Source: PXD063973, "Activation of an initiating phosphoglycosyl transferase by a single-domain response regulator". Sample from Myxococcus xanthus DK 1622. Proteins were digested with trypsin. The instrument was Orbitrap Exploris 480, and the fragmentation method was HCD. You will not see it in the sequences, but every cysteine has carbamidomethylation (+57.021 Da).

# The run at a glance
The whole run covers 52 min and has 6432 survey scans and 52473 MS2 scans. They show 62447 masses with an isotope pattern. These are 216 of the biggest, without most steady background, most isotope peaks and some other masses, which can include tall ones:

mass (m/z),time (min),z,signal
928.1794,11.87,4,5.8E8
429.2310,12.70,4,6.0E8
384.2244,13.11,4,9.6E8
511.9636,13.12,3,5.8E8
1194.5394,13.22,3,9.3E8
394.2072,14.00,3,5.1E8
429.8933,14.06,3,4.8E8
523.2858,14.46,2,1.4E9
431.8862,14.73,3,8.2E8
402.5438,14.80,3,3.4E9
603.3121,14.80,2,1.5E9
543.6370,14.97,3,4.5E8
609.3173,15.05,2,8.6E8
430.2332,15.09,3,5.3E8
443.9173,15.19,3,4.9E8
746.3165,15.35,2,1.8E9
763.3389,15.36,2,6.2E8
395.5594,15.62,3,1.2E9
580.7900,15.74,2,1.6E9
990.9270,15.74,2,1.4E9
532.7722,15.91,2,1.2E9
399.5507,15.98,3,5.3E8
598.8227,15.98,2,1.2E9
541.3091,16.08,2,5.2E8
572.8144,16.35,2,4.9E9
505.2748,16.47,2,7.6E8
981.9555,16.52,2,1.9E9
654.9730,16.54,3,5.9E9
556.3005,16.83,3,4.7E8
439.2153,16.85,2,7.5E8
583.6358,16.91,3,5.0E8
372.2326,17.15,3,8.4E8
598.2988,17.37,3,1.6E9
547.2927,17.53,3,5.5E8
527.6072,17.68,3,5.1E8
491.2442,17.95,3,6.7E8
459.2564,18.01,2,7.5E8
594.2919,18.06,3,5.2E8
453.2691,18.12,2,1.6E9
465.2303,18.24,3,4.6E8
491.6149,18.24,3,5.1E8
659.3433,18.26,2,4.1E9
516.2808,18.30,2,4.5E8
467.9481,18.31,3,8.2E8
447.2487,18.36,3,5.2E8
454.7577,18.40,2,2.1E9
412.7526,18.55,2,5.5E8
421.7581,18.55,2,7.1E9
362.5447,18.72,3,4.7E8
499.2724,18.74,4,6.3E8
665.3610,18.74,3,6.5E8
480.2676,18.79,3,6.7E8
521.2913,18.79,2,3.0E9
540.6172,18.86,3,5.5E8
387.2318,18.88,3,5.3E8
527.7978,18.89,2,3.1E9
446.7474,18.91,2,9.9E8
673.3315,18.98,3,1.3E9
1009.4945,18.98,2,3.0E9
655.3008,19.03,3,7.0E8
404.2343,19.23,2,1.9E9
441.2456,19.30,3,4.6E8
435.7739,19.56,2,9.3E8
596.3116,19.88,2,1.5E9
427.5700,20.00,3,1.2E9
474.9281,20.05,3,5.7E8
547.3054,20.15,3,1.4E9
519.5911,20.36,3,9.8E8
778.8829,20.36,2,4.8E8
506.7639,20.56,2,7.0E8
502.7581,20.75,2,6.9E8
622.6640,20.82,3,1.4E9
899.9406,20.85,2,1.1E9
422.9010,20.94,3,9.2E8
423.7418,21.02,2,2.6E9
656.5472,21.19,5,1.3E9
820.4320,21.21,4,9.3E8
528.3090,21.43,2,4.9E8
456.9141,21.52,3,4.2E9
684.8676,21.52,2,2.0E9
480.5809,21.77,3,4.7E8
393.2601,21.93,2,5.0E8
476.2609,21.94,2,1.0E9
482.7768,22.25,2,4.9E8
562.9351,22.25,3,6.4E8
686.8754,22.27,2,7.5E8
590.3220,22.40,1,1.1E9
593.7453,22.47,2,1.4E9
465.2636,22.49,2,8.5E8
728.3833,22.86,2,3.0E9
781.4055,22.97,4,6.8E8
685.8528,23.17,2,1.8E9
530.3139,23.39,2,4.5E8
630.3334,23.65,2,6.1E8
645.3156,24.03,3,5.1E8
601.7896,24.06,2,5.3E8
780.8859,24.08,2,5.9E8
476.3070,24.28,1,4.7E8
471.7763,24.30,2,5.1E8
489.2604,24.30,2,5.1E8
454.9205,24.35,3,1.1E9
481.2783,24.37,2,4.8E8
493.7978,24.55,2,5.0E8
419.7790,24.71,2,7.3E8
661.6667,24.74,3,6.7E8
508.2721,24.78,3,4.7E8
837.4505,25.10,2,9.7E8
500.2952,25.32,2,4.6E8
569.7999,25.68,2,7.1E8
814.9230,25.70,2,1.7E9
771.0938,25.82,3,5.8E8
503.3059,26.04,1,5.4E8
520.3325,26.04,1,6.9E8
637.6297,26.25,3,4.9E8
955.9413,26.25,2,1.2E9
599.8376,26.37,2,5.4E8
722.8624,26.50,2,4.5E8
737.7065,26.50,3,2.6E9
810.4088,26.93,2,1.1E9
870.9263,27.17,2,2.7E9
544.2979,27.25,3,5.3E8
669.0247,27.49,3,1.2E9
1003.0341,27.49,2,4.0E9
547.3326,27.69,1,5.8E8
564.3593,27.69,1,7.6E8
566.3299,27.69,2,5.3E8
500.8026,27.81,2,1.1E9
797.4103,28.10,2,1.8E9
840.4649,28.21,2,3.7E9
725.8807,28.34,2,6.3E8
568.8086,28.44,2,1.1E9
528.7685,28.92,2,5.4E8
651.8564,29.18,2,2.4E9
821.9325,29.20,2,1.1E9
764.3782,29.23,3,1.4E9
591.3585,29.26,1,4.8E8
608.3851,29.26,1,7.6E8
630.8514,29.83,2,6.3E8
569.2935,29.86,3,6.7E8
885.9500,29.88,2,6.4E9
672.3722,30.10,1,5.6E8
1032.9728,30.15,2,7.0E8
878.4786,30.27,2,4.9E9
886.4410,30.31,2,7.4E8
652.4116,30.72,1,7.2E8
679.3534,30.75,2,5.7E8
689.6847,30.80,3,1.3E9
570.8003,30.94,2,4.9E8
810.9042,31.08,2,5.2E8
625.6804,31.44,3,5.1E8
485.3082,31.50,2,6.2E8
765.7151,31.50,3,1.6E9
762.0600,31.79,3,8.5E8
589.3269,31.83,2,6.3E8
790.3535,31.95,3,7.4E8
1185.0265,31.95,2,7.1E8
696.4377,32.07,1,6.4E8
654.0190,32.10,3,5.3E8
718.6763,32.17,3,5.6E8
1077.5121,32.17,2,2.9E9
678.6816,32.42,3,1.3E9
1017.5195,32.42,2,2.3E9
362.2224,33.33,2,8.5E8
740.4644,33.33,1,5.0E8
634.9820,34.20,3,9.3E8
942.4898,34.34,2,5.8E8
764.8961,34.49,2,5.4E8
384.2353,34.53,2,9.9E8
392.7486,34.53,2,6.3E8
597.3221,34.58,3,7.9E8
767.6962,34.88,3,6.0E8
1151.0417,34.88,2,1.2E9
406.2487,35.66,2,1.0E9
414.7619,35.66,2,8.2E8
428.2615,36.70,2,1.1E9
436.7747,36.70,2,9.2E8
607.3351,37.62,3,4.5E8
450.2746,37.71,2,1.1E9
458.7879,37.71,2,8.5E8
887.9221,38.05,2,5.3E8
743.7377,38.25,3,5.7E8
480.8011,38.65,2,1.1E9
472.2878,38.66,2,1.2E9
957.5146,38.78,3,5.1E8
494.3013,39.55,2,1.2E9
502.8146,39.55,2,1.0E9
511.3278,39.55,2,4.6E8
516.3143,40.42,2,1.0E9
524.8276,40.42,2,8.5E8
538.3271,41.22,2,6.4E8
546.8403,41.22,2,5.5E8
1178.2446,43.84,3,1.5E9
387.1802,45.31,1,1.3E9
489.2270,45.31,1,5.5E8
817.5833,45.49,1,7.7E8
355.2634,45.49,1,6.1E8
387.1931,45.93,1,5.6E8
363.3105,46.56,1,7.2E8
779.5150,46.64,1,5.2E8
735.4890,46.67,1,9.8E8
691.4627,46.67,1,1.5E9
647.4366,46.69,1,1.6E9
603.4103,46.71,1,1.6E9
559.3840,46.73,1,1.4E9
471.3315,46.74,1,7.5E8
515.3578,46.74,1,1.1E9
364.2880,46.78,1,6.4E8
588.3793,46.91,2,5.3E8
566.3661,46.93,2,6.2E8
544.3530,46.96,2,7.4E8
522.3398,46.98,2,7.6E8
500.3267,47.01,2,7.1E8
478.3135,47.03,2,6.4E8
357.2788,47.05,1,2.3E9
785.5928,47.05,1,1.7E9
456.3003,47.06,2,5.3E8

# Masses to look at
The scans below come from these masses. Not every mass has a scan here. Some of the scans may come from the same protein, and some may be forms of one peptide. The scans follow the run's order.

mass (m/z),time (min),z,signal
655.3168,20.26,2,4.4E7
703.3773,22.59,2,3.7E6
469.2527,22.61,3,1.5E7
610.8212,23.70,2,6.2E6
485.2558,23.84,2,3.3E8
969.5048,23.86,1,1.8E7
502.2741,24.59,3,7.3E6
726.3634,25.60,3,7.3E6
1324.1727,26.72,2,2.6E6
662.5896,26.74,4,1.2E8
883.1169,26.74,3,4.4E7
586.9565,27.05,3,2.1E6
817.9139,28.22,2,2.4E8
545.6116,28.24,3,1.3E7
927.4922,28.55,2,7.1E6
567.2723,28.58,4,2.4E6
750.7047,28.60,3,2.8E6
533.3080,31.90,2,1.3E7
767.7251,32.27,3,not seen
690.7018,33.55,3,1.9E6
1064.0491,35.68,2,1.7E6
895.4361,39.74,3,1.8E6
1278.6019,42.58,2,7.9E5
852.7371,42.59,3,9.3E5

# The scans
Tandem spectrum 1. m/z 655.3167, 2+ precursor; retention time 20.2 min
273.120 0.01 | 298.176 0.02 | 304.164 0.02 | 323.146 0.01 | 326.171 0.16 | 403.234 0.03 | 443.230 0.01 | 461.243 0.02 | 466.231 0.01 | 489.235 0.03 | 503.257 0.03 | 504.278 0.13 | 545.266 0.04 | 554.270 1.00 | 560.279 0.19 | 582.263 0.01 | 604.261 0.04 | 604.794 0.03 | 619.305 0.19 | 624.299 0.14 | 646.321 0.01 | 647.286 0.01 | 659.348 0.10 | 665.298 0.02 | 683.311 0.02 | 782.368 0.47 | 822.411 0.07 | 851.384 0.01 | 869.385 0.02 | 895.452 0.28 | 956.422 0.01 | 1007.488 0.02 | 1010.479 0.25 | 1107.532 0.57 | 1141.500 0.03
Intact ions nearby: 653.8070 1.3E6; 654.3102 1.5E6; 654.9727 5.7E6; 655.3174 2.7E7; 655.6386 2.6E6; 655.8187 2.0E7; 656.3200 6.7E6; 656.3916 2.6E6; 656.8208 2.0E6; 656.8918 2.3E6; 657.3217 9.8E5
Ranked matches: {"TTPDIYDTVER": 0.99}
Peak labels:
ion	m/z
y2	304.164
y3	403.234
y4	504.278
y5	619.305
y6	782.368
y7	895.452
y8	1010.479
y9	1107.532
y9(2+)	554.270
y10(2+)	604.794
y9-18(2+)	545.266
int(PDI)	326.171
int(PDIY)	489.235
int(PDIYD)	604.261

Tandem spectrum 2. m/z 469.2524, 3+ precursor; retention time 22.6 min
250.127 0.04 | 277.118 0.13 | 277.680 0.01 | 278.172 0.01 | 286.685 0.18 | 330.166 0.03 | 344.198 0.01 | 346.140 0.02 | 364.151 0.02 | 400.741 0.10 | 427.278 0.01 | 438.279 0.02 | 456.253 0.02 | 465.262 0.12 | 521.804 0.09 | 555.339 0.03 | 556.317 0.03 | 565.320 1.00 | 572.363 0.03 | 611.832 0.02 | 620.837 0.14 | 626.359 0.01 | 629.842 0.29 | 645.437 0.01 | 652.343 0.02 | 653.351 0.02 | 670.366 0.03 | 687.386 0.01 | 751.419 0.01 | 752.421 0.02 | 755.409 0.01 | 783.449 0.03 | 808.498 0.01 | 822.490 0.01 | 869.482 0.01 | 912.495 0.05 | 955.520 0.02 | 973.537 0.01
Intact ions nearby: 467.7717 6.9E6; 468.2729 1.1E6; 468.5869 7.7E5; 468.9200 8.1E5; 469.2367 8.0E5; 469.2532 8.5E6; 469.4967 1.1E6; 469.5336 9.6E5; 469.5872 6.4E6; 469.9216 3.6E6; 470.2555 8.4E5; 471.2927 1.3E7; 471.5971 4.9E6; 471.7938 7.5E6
Ranked matches: {"FESIELDQIRR": 0.99}
Peak labels:
ion	m/z
y4	572.363
y4(2+)	286.685
y5	687.386
y5(2+)	344.198
y6(2+)	400.741
y7(2+)	465.262
y8(2+)	521.804
y9(2+)	565.320
y10(2+)	629.842
b2	277.118
b3	364.151
y3-17	427.278
y4-17	555.339
y4-17(2+)	278.172
y5-17	670.366
y6-17	783.449
y7-17	912.495
y7-18(2+)	456.253
y9-18(2+)	556.317
y10-18(2+)	620.837
b3-18	346.140
int(ESI)	330.166

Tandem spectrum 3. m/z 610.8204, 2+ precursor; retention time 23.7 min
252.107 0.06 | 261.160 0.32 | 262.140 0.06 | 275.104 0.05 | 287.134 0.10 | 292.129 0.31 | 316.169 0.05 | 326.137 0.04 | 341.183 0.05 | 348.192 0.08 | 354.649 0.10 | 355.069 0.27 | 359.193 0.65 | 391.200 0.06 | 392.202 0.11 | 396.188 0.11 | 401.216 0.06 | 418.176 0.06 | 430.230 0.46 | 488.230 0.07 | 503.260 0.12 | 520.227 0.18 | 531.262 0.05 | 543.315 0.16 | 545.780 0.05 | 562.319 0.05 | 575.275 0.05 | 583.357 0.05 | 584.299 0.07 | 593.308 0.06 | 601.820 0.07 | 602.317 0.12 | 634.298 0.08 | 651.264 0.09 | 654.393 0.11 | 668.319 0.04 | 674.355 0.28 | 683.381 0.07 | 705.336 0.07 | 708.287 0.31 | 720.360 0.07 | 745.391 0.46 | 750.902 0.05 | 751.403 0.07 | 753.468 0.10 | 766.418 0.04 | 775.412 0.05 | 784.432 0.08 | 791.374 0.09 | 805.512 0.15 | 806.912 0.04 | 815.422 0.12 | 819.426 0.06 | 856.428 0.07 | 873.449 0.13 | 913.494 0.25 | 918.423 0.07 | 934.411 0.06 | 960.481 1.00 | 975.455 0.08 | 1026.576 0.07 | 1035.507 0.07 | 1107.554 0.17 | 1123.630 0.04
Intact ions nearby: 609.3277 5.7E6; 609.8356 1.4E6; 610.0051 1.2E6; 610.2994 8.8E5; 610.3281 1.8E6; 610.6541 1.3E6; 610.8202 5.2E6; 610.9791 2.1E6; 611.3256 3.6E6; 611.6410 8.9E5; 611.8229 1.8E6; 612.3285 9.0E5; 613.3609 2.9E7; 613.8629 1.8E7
Ranked matches: {"LFSQAMIAPDK": 0.99}
Peak labels:
ion	m/z
y2	262.140
y3	359.193
y4	430.230
y5	543.315
y6	674.355
y7	745.391
y8	873.449
y9	960.481
y10	1107.554
b2	261.160
b3	348.192
y3-18	341.183
y8-17	856.428
precursor-18(2+)	601.820
int(SQA)	287.134
int(AMI)	316.169
int(SQAM)	418.176

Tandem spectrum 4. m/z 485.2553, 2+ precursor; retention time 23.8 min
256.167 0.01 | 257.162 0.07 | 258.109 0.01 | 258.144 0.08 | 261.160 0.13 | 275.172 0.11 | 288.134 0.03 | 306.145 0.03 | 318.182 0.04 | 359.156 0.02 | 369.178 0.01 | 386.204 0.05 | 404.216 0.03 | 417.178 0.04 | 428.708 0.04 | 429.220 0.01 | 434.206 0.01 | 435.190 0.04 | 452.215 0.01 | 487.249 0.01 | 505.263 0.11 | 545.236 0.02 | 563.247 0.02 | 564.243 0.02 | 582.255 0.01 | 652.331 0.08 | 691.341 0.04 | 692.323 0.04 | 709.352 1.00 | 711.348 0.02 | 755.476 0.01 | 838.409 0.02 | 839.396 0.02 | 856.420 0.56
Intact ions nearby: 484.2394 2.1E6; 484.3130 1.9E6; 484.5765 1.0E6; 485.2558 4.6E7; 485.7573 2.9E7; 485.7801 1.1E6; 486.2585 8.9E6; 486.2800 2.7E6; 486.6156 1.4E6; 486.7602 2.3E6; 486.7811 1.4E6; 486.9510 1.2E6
Ranked matches: {"IFGFTEQK": 0.99}
Peak labels:
ion	m/z
y2	275.172
y3	404.216
y4	505.263
y5	652.331
y6	709.352
y7	856.420
b2	261.160
b3	318.182
y2-18	257.162
y2-17	258.144
y3-18	386.204
y4-18	487.249
y6-18	691.341
y6-17	692.323
y7-18	838.409
y7-17	839.396
int(EQ)	258.109
int(GFT-18)	288.134
int(GFT)	306.145
int(TEQ)	359.156
int(GFTE)	435.190

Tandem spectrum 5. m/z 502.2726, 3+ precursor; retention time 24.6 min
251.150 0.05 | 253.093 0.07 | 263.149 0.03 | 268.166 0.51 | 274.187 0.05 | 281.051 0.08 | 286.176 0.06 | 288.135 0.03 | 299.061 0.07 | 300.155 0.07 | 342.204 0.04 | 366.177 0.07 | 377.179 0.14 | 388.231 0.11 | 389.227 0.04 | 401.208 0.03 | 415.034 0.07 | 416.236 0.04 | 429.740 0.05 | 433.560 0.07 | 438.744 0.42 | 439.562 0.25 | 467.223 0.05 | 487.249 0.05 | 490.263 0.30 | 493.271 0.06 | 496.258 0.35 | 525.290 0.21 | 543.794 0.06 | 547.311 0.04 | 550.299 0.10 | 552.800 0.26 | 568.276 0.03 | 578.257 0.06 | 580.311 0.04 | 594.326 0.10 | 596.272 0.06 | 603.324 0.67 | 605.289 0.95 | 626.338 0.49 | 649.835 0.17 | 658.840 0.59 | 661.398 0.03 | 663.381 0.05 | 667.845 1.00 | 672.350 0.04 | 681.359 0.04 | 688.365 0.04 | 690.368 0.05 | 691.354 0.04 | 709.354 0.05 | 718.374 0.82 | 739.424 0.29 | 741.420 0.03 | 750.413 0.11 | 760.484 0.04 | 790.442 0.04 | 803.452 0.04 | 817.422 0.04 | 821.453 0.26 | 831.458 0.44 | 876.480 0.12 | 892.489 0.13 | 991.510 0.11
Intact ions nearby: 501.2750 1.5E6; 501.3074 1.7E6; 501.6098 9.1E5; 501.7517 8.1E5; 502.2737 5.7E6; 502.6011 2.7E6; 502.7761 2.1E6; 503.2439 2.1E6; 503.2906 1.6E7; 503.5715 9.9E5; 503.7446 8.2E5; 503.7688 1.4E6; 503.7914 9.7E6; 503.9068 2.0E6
Ranked matches: {"GLETLDHLTHNVR": 0.90}
Peak labels:
ion	m/z
y2	274.187
y3	388.231
y4	525.290
y4(2+)	263.149
y5	626.338
y6	739.424
y7	876.480
y7(2+)	438.744
y8	991.510
y8(2+)	496.258
y9(2+)	552.800
y10(2+)	603.324
y11(2+)	667.845
b3	300.155
b4	401.208
y7-18(2+)	429.740
y8-18(2+)	487.249
y9-18(2+)	543.794
y11-18(2+)	658.840
int(HL)	251.150
int(DH)	253.093
int(LDH)	366.177
int(TLDH)	467.223

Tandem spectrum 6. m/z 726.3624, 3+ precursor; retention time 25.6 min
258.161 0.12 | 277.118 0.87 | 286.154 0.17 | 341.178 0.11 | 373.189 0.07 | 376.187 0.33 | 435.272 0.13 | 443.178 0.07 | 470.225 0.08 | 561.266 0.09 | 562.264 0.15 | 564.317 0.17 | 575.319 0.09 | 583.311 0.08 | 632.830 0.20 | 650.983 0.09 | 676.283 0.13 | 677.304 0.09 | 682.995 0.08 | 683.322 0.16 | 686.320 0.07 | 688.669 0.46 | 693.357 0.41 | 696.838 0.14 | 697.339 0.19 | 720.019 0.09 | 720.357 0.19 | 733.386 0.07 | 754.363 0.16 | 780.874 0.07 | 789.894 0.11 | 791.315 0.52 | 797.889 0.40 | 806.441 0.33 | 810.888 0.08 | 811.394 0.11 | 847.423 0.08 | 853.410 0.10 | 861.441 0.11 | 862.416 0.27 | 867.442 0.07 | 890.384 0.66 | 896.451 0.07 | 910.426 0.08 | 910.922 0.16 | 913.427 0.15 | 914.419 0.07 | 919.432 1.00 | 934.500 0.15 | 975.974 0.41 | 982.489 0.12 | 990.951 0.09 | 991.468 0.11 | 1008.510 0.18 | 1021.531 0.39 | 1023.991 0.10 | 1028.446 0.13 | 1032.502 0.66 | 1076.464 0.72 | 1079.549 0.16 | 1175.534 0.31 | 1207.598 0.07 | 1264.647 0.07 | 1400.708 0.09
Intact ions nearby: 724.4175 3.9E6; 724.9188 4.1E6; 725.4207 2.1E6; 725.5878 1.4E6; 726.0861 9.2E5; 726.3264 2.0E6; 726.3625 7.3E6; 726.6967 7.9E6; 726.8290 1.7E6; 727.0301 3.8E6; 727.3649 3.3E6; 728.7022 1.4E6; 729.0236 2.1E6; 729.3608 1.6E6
Ranked matches: {"IP(+15.99)LNESQDDKSQIEEFIR": 0.90}
Peak labels:
ion	m/z
y3	435.272
y4	564.317
y5	693.357
y6	806.441
y7	934.500
y8	1021.531
y9(2+)	575.319
y10	1264.647
y10(2+)	632.830
y13(2+)	797.889
y14(2+)	862.416
y15(2+)	919.432
y16(2+)	975.974
y16(3+)	650.983
y17(2+)	1032.502
y17(3+)	688.669
b5	583.311
b8	913.427
b9	1028.446
b12(2+)	686.320
y14-18(2+)	853.410
y15-18(2+)	910.426
y15-17(2+)	910.922
y17-17(2+)	1023.991
precursor-18(3+)	720.357
int(EF)	277.118
int(P(+15.99)LNE)	470.225

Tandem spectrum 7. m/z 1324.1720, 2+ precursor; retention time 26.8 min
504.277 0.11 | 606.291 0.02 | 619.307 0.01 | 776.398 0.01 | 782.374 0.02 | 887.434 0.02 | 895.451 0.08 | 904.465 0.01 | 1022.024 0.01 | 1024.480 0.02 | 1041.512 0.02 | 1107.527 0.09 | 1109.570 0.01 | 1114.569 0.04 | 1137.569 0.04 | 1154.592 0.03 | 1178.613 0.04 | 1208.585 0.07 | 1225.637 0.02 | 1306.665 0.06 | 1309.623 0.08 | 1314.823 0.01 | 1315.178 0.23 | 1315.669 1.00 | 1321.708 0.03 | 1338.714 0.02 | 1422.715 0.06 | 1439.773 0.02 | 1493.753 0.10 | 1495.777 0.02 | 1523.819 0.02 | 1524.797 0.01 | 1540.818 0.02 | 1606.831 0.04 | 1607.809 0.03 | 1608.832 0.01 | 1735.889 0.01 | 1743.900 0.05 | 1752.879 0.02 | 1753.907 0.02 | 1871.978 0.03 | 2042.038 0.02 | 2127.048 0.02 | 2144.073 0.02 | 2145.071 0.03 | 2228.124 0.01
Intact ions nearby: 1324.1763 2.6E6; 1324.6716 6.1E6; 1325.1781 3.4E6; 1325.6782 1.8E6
Relative to scan 1, this peptide measures about 1337.71 Da heavier. Shared peaks include scan 1's y4, y5, y6, y7 and y9.
Ranked matches: {"QYKGEGIQHLALTTPDIYDTVER": 0.99}
Peak labels:
ion	m/z
y4	504.277
y5	619.307
y6	782.374
y7	895.451
y9	1107.527
y10	1208.585
y11	1309.623
y12	1422.715
y13	1493.753
y14	1606.831
y15	1743.900
y16	1871.978
y18	2042.038
y20	2228.124
y20(2+)	1114.569
y21(2+)	1178.613
b5	606.291
b7	776.398
b8	904.465
b9	1041.512
b10	1154.592
b11	1225.637
b12	1338.714
b13	1439.773
b14	1540.818
b16	1752.879
b19	2144.073
b8-17	887.434
b9-17	1024.480
b10-17	1137.569
b12-17	1321.708
b16-17	1735.889
b19-17	2127.048
precursor-18(2+)	1315.178
precursor-17(2+)	1315.669
b19 13C	2145.071

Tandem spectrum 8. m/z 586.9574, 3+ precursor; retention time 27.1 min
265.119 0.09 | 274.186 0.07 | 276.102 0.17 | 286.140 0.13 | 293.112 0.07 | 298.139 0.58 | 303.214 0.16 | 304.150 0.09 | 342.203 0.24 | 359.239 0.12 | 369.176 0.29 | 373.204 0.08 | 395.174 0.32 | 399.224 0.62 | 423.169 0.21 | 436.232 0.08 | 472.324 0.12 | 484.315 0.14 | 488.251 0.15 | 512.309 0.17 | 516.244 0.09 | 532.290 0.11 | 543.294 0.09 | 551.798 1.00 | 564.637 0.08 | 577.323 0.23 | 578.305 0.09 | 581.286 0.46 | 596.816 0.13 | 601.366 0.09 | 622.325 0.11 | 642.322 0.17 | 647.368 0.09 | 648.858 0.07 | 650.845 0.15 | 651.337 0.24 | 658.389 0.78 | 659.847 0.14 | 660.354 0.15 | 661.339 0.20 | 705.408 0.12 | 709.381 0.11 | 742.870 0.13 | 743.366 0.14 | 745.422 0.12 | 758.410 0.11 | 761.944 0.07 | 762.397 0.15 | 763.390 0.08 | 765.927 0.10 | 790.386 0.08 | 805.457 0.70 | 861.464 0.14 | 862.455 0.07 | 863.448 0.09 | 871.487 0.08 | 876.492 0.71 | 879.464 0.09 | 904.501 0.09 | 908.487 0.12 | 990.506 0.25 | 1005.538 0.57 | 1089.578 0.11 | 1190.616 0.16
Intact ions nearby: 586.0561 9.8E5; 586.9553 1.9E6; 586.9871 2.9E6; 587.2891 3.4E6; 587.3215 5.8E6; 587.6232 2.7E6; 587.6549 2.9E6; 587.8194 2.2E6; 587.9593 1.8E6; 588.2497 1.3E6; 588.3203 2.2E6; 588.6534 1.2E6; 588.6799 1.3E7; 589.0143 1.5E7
Ranked matches: {"QDTLETYYDLVDKR": 0.40, "EVETGRFRADLM(+15.99)YR": 0.10}
The fragments do not clearly separate these candidates.
Peak labels for the leading candidate:
ion	m/z
y2	303.214
y6	745.422
y7	908.487
y10-18(2+)	642.322
precursor-17(3+)	581.286

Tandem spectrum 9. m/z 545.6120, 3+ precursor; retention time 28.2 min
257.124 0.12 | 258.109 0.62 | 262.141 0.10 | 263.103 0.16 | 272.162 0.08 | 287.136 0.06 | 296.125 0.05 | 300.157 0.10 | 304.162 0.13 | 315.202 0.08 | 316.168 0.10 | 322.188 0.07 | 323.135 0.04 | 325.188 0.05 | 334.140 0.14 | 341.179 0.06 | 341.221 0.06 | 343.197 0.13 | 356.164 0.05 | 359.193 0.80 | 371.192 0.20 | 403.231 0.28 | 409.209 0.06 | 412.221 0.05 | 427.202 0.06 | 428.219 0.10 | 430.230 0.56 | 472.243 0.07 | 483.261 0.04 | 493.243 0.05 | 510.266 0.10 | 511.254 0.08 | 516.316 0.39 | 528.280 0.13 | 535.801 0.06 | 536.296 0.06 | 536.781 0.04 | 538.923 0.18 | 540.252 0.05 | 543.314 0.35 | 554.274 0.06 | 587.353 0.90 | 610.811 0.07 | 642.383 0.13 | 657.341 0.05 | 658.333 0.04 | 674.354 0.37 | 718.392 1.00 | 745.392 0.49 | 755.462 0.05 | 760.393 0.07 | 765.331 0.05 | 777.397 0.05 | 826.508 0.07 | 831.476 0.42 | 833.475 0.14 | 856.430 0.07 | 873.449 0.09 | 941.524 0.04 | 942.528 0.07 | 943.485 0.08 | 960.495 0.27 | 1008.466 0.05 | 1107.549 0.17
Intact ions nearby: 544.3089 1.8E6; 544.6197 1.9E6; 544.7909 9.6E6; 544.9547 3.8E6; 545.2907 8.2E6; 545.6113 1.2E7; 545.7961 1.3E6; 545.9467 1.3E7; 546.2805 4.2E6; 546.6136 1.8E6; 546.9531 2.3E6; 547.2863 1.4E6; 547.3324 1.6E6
Compared with scan 3, the neutral mass is about 414.19 Da heavier. Recurring here: that scan's y3, y4, y5, y6, y7, y8, y9 and y10.
Ranked matches: {"GQATGLFSQAMIAPDK": 0.99}
Peak labels:
ion	m/z
y2	262.141
y3	359.193
y4	430.230
y5	543.314
y5(2+)	272.162
y6	674.354
y7	745.392
y8	873.449
y9	960.495
y10	1107.549
y10(2+)	554.274
b3	257.124
b6	528.280
y3-18	341.179
y4-18	412.221
y8-17	856.430
y8-18(2+)	428.219
b6-18	510.266
b6-17	511.254
b7-18	657.341
int(SQA)	287.136
int(AMI)	316.168
int(ATGL)	343.197
Probable co-eluting peptide: GAELMALVER/2 at m/z 544.79, with b3 258.109, y2 304.162, b4 371.192, y3 403.231, y4 516.316, y5 587.353, y6 718.392, y7 831.476

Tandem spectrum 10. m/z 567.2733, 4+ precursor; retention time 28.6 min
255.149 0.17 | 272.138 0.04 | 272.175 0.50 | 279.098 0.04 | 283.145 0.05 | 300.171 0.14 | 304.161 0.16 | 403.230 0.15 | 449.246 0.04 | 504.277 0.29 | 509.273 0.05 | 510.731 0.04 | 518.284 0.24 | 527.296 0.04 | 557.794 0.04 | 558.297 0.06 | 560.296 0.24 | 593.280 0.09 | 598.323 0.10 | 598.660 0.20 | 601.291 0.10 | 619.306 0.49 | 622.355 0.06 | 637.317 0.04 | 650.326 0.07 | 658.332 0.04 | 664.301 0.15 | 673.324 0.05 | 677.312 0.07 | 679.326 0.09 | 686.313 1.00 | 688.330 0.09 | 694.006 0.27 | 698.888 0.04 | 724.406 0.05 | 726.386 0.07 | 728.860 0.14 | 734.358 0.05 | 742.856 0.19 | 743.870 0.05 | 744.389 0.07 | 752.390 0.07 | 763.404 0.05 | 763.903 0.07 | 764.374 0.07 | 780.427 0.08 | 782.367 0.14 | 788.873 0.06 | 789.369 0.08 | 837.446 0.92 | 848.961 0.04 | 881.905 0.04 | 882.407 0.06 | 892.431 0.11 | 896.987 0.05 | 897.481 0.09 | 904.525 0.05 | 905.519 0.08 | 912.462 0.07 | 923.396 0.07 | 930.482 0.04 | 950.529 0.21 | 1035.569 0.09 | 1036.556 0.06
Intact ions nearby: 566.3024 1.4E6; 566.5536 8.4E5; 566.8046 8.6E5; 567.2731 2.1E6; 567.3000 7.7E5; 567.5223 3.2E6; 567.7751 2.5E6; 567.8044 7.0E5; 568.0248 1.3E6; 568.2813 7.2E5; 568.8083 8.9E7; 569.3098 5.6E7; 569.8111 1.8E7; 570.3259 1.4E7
Ranked matches: {"GEGIQHLALTTPDIYDTVER and a potassium ion in place of a proton (+37.956 Da), position not fixed by the fragments": 0.40}
Peak labels:
ion	m/z
y2	304.161
y3	403.230
y4	504.277
y5	619.306
y6	782.367
y18(3+)	694.006
b13(2+)	686.313
b14(2+)	742.856
b16(2+)	881.905
y5-18	601.291
b13-18(2+)	677.312
b14-17(2+)	734.358
b16(2+) 13C	882.407

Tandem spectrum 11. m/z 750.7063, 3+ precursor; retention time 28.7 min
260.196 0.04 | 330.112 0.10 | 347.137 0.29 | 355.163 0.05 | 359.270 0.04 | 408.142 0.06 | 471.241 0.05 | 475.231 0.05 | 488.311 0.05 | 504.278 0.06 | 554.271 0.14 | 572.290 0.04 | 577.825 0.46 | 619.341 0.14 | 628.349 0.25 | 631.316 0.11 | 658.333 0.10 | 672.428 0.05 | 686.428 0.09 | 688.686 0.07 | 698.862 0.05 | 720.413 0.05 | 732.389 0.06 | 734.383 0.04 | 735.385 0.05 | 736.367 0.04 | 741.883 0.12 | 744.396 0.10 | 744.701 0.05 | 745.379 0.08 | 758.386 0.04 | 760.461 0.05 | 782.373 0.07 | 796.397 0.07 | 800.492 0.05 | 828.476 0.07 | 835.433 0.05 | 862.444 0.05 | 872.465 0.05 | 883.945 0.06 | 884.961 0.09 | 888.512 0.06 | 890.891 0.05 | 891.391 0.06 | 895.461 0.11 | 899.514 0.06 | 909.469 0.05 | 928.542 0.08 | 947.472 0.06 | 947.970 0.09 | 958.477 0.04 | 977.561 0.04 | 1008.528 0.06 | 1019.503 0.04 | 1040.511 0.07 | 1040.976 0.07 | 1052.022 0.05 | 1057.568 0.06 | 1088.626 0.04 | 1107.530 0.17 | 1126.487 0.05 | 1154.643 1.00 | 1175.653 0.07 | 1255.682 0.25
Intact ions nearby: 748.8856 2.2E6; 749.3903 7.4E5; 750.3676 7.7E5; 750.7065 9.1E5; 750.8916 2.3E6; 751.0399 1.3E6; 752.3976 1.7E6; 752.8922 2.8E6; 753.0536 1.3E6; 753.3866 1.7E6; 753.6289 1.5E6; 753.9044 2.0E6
Ranked matches: {"GEGIQHLALTTPDIYDTVER and a sodium ion in place of a proton (+21.982 Da), position not fixed by the fragments": 0.40, "FGEM(+15.99)VDDLRGGLAQLGVGAGDR isolated at M+1": 0.10}
The fragments do not clearly separate these candidates.
Peak labels for the leading candidate:
ion	m/z
y4	504.278
y6	782.373
y7	895.461
y9	1107.530
y9(2+)	554.271
y15(2+)	872.465
b9(2+)	471.241
b11(2+)	572.290
precursor-18(3+)	744.701

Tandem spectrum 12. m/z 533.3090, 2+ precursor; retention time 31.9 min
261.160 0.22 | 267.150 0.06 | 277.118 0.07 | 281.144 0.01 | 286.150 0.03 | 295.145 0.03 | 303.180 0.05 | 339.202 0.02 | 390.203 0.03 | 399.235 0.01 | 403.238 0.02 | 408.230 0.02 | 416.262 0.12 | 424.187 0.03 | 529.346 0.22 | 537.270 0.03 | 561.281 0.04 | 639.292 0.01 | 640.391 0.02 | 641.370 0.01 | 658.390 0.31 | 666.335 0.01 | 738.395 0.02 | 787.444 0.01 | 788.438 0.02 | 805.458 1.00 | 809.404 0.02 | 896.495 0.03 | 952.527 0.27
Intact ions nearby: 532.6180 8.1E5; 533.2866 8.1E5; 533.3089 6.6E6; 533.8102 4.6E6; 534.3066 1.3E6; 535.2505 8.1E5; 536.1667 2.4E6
Ranked matches: {"IFFEIIQR": 0.99}
Peak labels:
ion	m/z
y2	303.180
y3	416.262
y4	529.346
y5	658.390
y6	805.458
y7	952.527
b2	261.160
b3	408.230
b4	537.270
y2-17	286.150
y3-17	399.235
y6-18	787.444
y6-17	788.438
int(FF-28)	267.150
int(FE)	277.118
int(FF)	295.145
int(FEI)	390.203
int(FFE)	424.187

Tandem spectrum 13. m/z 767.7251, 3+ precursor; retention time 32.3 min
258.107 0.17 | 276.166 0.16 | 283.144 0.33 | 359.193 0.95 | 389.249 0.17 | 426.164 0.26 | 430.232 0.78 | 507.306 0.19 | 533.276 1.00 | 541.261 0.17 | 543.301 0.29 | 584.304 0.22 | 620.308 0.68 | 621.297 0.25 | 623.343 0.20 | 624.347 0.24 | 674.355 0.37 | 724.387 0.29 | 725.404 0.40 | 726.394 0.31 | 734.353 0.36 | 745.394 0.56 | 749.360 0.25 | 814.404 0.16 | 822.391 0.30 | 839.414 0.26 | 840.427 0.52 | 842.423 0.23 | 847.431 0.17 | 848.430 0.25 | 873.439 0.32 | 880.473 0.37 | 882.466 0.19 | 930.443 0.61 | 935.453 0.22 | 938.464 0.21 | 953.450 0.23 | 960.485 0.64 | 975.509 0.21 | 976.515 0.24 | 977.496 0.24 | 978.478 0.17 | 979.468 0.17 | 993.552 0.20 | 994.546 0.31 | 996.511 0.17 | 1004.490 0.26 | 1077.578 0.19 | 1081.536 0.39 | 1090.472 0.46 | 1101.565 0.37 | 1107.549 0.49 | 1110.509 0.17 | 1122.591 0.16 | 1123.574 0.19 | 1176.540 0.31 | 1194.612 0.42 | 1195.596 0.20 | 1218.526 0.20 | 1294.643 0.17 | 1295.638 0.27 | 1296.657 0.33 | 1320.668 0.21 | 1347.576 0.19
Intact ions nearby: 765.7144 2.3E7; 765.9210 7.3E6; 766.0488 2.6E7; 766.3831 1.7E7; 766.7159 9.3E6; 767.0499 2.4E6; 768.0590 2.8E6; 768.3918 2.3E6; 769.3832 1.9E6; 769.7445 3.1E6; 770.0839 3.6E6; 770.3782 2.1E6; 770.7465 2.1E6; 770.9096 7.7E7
Relative to scan 9, this peptide measures about 666.34 Da heavier. Shared peaks include scan 9's y3, y4, y6, y7, y8, y9 and y10. Moved by the same mass: scan 9's b6 to 1194.612 (b11 here).
Ranked matches: {"YFDIKGQATGLFSQAMIAPDK": 0.90}
Peak labels:
ion	m/z
y3	359.193
y4	430.232
y6	674.355
y7	745.394
y8	873.439
y9	960.485
y10	1107.549
b3	426.164
b10	1081.536
b10(2+)	541.261
b11	1194.612
b15(2+)	814.404
a2	283.144

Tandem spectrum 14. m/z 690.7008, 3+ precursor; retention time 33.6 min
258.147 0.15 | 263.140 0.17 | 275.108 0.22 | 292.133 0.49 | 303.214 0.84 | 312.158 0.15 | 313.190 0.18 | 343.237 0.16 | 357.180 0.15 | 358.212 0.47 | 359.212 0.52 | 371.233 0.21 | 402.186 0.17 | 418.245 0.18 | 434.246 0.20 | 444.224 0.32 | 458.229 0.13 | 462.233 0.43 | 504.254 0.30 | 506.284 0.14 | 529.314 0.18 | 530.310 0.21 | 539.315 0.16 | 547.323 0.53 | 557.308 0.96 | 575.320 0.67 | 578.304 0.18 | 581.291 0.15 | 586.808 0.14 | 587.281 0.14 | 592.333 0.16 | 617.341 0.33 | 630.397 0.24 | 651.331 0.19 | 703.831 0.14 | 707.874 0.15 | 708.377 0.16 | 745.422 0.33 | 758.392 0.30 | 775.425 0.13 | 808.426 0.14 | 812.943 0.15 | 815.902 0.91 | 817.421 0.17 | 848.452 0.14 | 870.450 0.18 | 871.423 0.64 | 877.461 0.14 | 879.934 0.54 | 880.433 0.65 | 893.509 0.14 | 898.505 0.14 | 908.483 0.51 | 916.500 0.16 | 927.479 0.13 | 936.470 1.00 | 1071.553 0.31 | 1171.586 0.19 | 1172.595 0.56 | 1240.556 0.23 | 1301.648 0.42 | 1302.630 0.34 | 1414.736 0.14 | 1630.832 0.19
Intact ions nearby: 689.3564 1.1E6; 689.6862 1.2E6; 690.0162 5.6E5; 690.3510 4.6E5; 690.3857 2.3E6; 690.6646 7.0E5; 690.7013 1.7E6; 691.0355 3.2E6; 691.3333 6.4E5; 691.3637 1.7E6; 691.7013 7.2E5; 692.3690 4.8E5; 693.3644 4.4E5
Ranked matches: {"VVLQDTLETYYDLVDKR": 0.90}
Peak labels:
ion	m/z
y2	303.214
y3	418.245
y5	630.397
y6	745.422
y7	908.483
y8	1071.553
y9	1172.595
y9(2+)	586.808
y10	1301.648
y10(2+)	651.331
y11	1414.736
y11(2+)	707.874
y12(2+)	758.392
y13	1630.832
y13(2+)	815.902
y14(2+)	879.934
y15(2+)	936.470
b8	898.505
y14-17(2+)	871.423
y15-18(2+)	927.479
int(LQD)	357.180
int(LQDT)	458.229
y11(2+) 13C	708.377
y14(2+) 13C	880.433

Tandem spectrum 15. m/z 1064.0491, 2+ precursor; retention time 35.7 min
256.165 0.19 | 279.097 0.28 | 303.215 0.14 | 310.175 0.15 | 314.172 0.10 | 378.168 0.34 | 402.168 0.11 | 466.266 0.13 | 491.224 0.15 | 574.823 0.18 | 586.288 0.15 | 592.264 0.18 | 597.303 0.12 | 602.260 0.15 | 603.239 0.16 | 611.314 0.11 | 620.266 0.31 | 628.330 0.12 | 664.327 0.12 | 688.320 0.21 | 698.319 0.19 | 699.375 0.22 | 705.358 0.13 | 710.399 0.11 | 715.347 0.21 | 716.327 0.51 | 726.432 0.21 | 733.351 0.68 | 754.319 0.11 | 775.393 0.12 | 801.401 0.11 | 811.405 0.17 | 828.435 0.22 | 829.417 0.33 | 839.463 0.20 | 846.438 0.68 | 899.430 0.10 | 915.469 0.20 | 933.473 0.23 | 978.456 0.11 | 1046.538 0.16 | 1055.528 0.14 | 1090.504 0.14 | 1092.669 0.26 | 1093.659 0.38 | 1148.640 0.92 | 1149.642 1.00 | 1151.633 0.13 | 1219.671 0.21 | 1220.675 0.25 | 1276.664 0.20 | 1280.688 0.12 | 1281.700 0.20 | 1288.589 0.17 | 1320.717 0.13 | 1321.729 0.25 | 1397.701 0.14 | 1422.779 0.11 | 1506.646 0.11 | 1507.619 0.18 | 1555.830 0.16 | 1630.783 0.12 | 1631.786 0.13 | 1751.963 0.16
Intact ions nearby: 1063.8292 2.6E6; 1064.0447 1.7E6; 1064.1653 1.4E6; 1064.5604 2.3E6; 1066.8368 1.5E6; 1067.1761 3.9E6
Ranked matches: {"GVVLQDTLETYYDLVDKR": 0.60}
Peak labels:
ion	m/z
y2	303.215
y13	1630.783
b3	256.165
y11-17	1397.701
precursor-17(2+)	1055.528
y13 13C	1631.786

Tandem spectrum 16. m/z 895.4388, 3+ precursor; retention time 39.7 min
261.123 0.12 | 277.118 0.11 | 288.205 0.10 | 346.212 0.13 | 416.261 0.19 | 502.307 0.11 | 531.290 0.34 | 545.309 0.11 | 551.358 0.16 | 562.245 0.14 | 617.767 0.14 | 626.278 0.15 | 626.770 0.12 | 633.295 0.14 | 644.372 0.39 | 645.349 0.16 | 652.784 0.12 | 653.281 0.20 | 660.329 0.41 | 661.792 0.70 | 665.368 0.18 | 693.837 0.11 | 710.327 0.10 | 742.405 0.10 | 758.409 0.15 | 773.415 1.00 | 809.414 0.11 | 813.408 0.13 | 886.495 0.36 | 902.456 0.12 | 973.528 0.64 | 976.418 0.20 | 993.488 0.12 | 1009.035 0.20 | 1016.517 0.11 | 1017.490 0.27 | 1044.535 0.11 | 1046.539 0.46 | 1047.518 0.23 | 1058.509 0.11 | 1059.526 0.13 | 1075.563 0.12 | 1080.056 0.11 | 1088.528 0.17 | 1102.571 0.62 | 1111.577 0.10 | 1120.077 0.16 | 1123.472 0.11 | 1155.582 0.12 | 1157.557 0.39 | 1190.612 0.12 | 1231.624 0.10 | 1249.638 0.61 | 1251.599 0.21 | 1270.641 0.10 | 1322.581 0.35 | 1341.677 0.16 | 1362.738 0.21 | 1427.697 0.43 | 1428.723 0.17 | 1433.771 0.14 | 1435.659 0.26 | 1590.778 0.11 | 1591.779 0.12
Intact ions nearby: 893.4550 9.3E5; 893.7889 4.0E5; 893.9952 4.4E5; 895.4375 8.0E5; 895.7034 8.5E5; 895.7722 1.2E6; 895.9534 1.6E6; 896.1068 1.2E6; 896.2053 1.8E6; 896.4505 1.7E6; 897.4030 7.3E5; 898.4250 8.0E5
Ranked matches: {"KGNEGFGN(+0.98)GNFQALFESIELDQIR": 0.75, "KGNEGFGNGN(+0.98)FQALFESIELDQIR": 0.15}
Too few site-determining ions to place the modification firmly.
Peak labels for the leading candidate:
ion	m/z
y2	288.205
y3	416.261
y4	531.290
y5	644.372
y6	773.415
y7	886.495
y8	973.528
y9	1102.571
y10	1249.638
y11	1362.738
y12	1433.771
b6	633.295
b10	976.418
b11	1123.472
b11(2+)	562.245
b12(2+)	626.278
b13	1322.581
b13(2+)	661.792
b14	1435.659
y10-18	1231.624
y18-18(2+)	1017.490
b12-17(2+)	617.767
b13-18(2+)	652.784
b13-17(2+)	653.281
int(FE)	277.118

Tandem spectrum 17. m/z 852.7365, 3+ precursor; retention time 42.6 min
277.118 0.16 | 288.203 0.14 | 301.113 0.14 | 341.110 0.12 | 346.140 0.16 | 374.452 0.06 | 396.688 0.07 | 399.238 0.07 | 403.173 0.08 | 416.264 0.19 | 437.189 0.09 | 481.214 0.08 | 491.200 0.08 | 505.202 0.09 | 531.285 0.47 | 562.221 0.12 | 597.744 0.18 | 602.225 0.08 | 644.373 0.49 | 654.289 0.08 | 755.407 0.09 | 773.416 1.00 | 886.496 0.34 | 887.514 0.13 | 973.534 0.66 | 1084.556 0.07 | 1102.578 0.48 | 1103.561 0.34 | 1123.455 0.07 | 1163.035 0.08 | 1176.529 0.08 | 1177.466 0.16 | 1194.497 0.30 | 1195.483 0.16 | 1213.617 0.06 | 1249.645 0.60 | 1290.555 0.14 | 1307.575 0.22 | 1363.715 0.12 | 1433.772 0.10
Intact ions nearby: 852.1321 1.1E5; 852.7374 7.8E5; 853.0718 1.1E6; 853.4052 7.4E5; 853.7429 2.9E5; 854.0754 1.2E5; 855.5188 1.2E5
Ranked matches: {"GNEGFGN(+0.98)GNFQALFESIELDQIR": 0.75, "GNEGFGNGN(+0.98)FQALFESIELDQIR": 0.15}
Too few site-determining ions to place the modification firmly.
Peak labels for the leading candidate:
ion	m/z
y2	288.203
y3	416.264
y4	531.285
y5	644.373
y6	773.416
y7	886.496
y8	973.534
y9	1102.578
y10	1249.645
y12	1433.772
b3	301.113
b5	505.202
b6	562.221
b11	1123.455
b12	1194.497
b13	1307.575
y3-17	399.238
y6-18	755.407
y9-18	1084.556
b4-17	341.110
b12-17	1177.466
b13-17	1290.555
int(FE)	277.118

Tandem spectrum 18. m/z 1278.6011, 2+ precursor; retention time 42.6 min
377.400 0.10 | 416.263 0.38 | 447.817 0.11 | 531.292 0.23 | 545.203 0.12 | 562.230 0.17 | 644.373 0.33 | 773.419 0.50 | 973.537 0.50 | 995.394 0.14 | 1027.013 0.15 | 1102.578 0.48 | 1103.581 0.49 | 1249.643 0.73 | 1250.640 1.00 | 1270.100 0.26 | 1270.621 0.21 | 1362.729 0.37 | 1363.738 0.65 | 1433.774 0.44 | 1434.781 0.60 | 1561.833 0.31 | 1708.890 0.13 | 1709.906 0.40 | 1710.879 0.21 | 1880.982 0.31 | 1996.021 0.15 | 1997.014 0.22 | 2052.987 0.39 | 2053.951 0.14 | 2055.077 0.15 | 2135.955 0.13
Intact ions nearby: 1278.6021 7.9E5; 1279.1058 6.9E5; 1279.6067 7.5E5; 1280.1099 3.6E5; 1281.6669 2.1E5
Ranked matches: {"GNEGFGN(+0.98)GNFQALFESIELDQIR": 0.75, "GNEGFGNGN(+0.98)FQALFESIELDQIR": 0.05, "GN(+0.98)EGFGNGNFQALFESIELDQIR": 0.05}
Peak labels for the leading candidate:
ion	m/z
y3	416.263
y4	531.292
y5	644.373
y6	773.419
y8	973.537
y9	1102.578
y10	1249.643
y11	1362.729
y12	1433.774
y13	1561.833
y14	1708.890
b6	562.230
b10	995.394
b6-17	545.203
precursor-17(2+)	1270.100
y9 13C	1103.581
y10 13C	1250.640
y12 13C	1434.781

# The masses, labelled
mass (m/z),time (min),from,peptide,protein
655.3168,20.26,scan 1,TTPDIYDTVER,hppD
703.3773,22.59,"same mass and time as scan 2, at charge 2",FESIELDQIRR,hppD
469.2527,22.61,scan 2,FESIELDQIRR,hppD
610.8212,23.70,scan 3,LFSQAMIAPDK,hppD
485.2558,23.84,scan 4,IFGFTEQK,hppD
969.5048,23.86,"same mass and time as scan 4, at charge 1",IFGFTEQK,hppD
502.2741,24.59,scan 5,GLETLDHLTHNVR,hppD
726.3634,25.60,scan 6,IP(+15.99)LNESQDDKSQIEEFIR,hppD
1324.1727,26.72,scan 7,QYKGEGIQHLALTTPDIYDTVER,hppD
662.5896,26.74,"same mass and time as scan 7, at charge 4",QYKGEGIQHLALTTPDIYDTVER,hppD
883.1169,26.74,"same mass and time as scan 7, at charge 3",QYKGEGIQHLALTTPDIYDTVER,hppD
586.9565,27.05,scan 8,QDTLETYYDLVDKR (only a guess),"hppD, if the peptide is right"
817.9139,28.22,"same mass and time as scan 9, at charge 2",GQATGLFSQAMIAPDK,hppD
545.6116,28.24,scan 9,GQATGLFSQAMIAPDK,hppD
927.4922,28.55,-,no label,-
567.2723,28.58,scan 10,"GEGIQHLALTTPDIYDTVER plus a potassium ion in place of a proton (+37.956 Da), site not determined (only a guess)","hppD, if the peptide is right"
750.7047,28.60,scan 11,GEGIQHLALTTPDIYDTVER + a sodium ion in place of a proton (+21.982 Da) (site open) (only a guess),"hppD, if the peptide is right"
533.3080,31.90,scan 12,IFFEIIQR,hppD
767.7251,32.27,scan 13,YFDIKGQATGLFSQAMIAPDK,hppD
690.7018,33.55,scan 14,VVLQDTLETYYDLVDKR,hppD
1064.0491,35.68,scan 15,GVVLQDTLETYYDLVDKR (uncertain),"hppD, if the peptide is right"
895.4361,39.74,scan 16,KGNEGFGN(+0.98)GNFQALFESIELDQIR (site uncertain),hppD
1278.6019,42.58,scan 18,GNEGFGN(+0.98)GNFQALFESIELDQIR (uncertain),hppD
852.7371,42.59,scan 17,GNEGFGN(+0.98)GNFQALFESIELDQIR (site uncertain),hppD

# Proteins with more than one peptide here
- Scans 1, 2, 3, 4, 5, 6, 7, 9, 12, 13, 14, 16, 17 and 18: 13 peptides of 4-hydroxyphenylpyruvate dioxygenase (hppD, Q1D8M0). These scans cover residues 157-169, 183-211, 215-255, 261-277 and 316-348 of its 354 residues. Scans 8, 10, 11 and 15 may belong here too.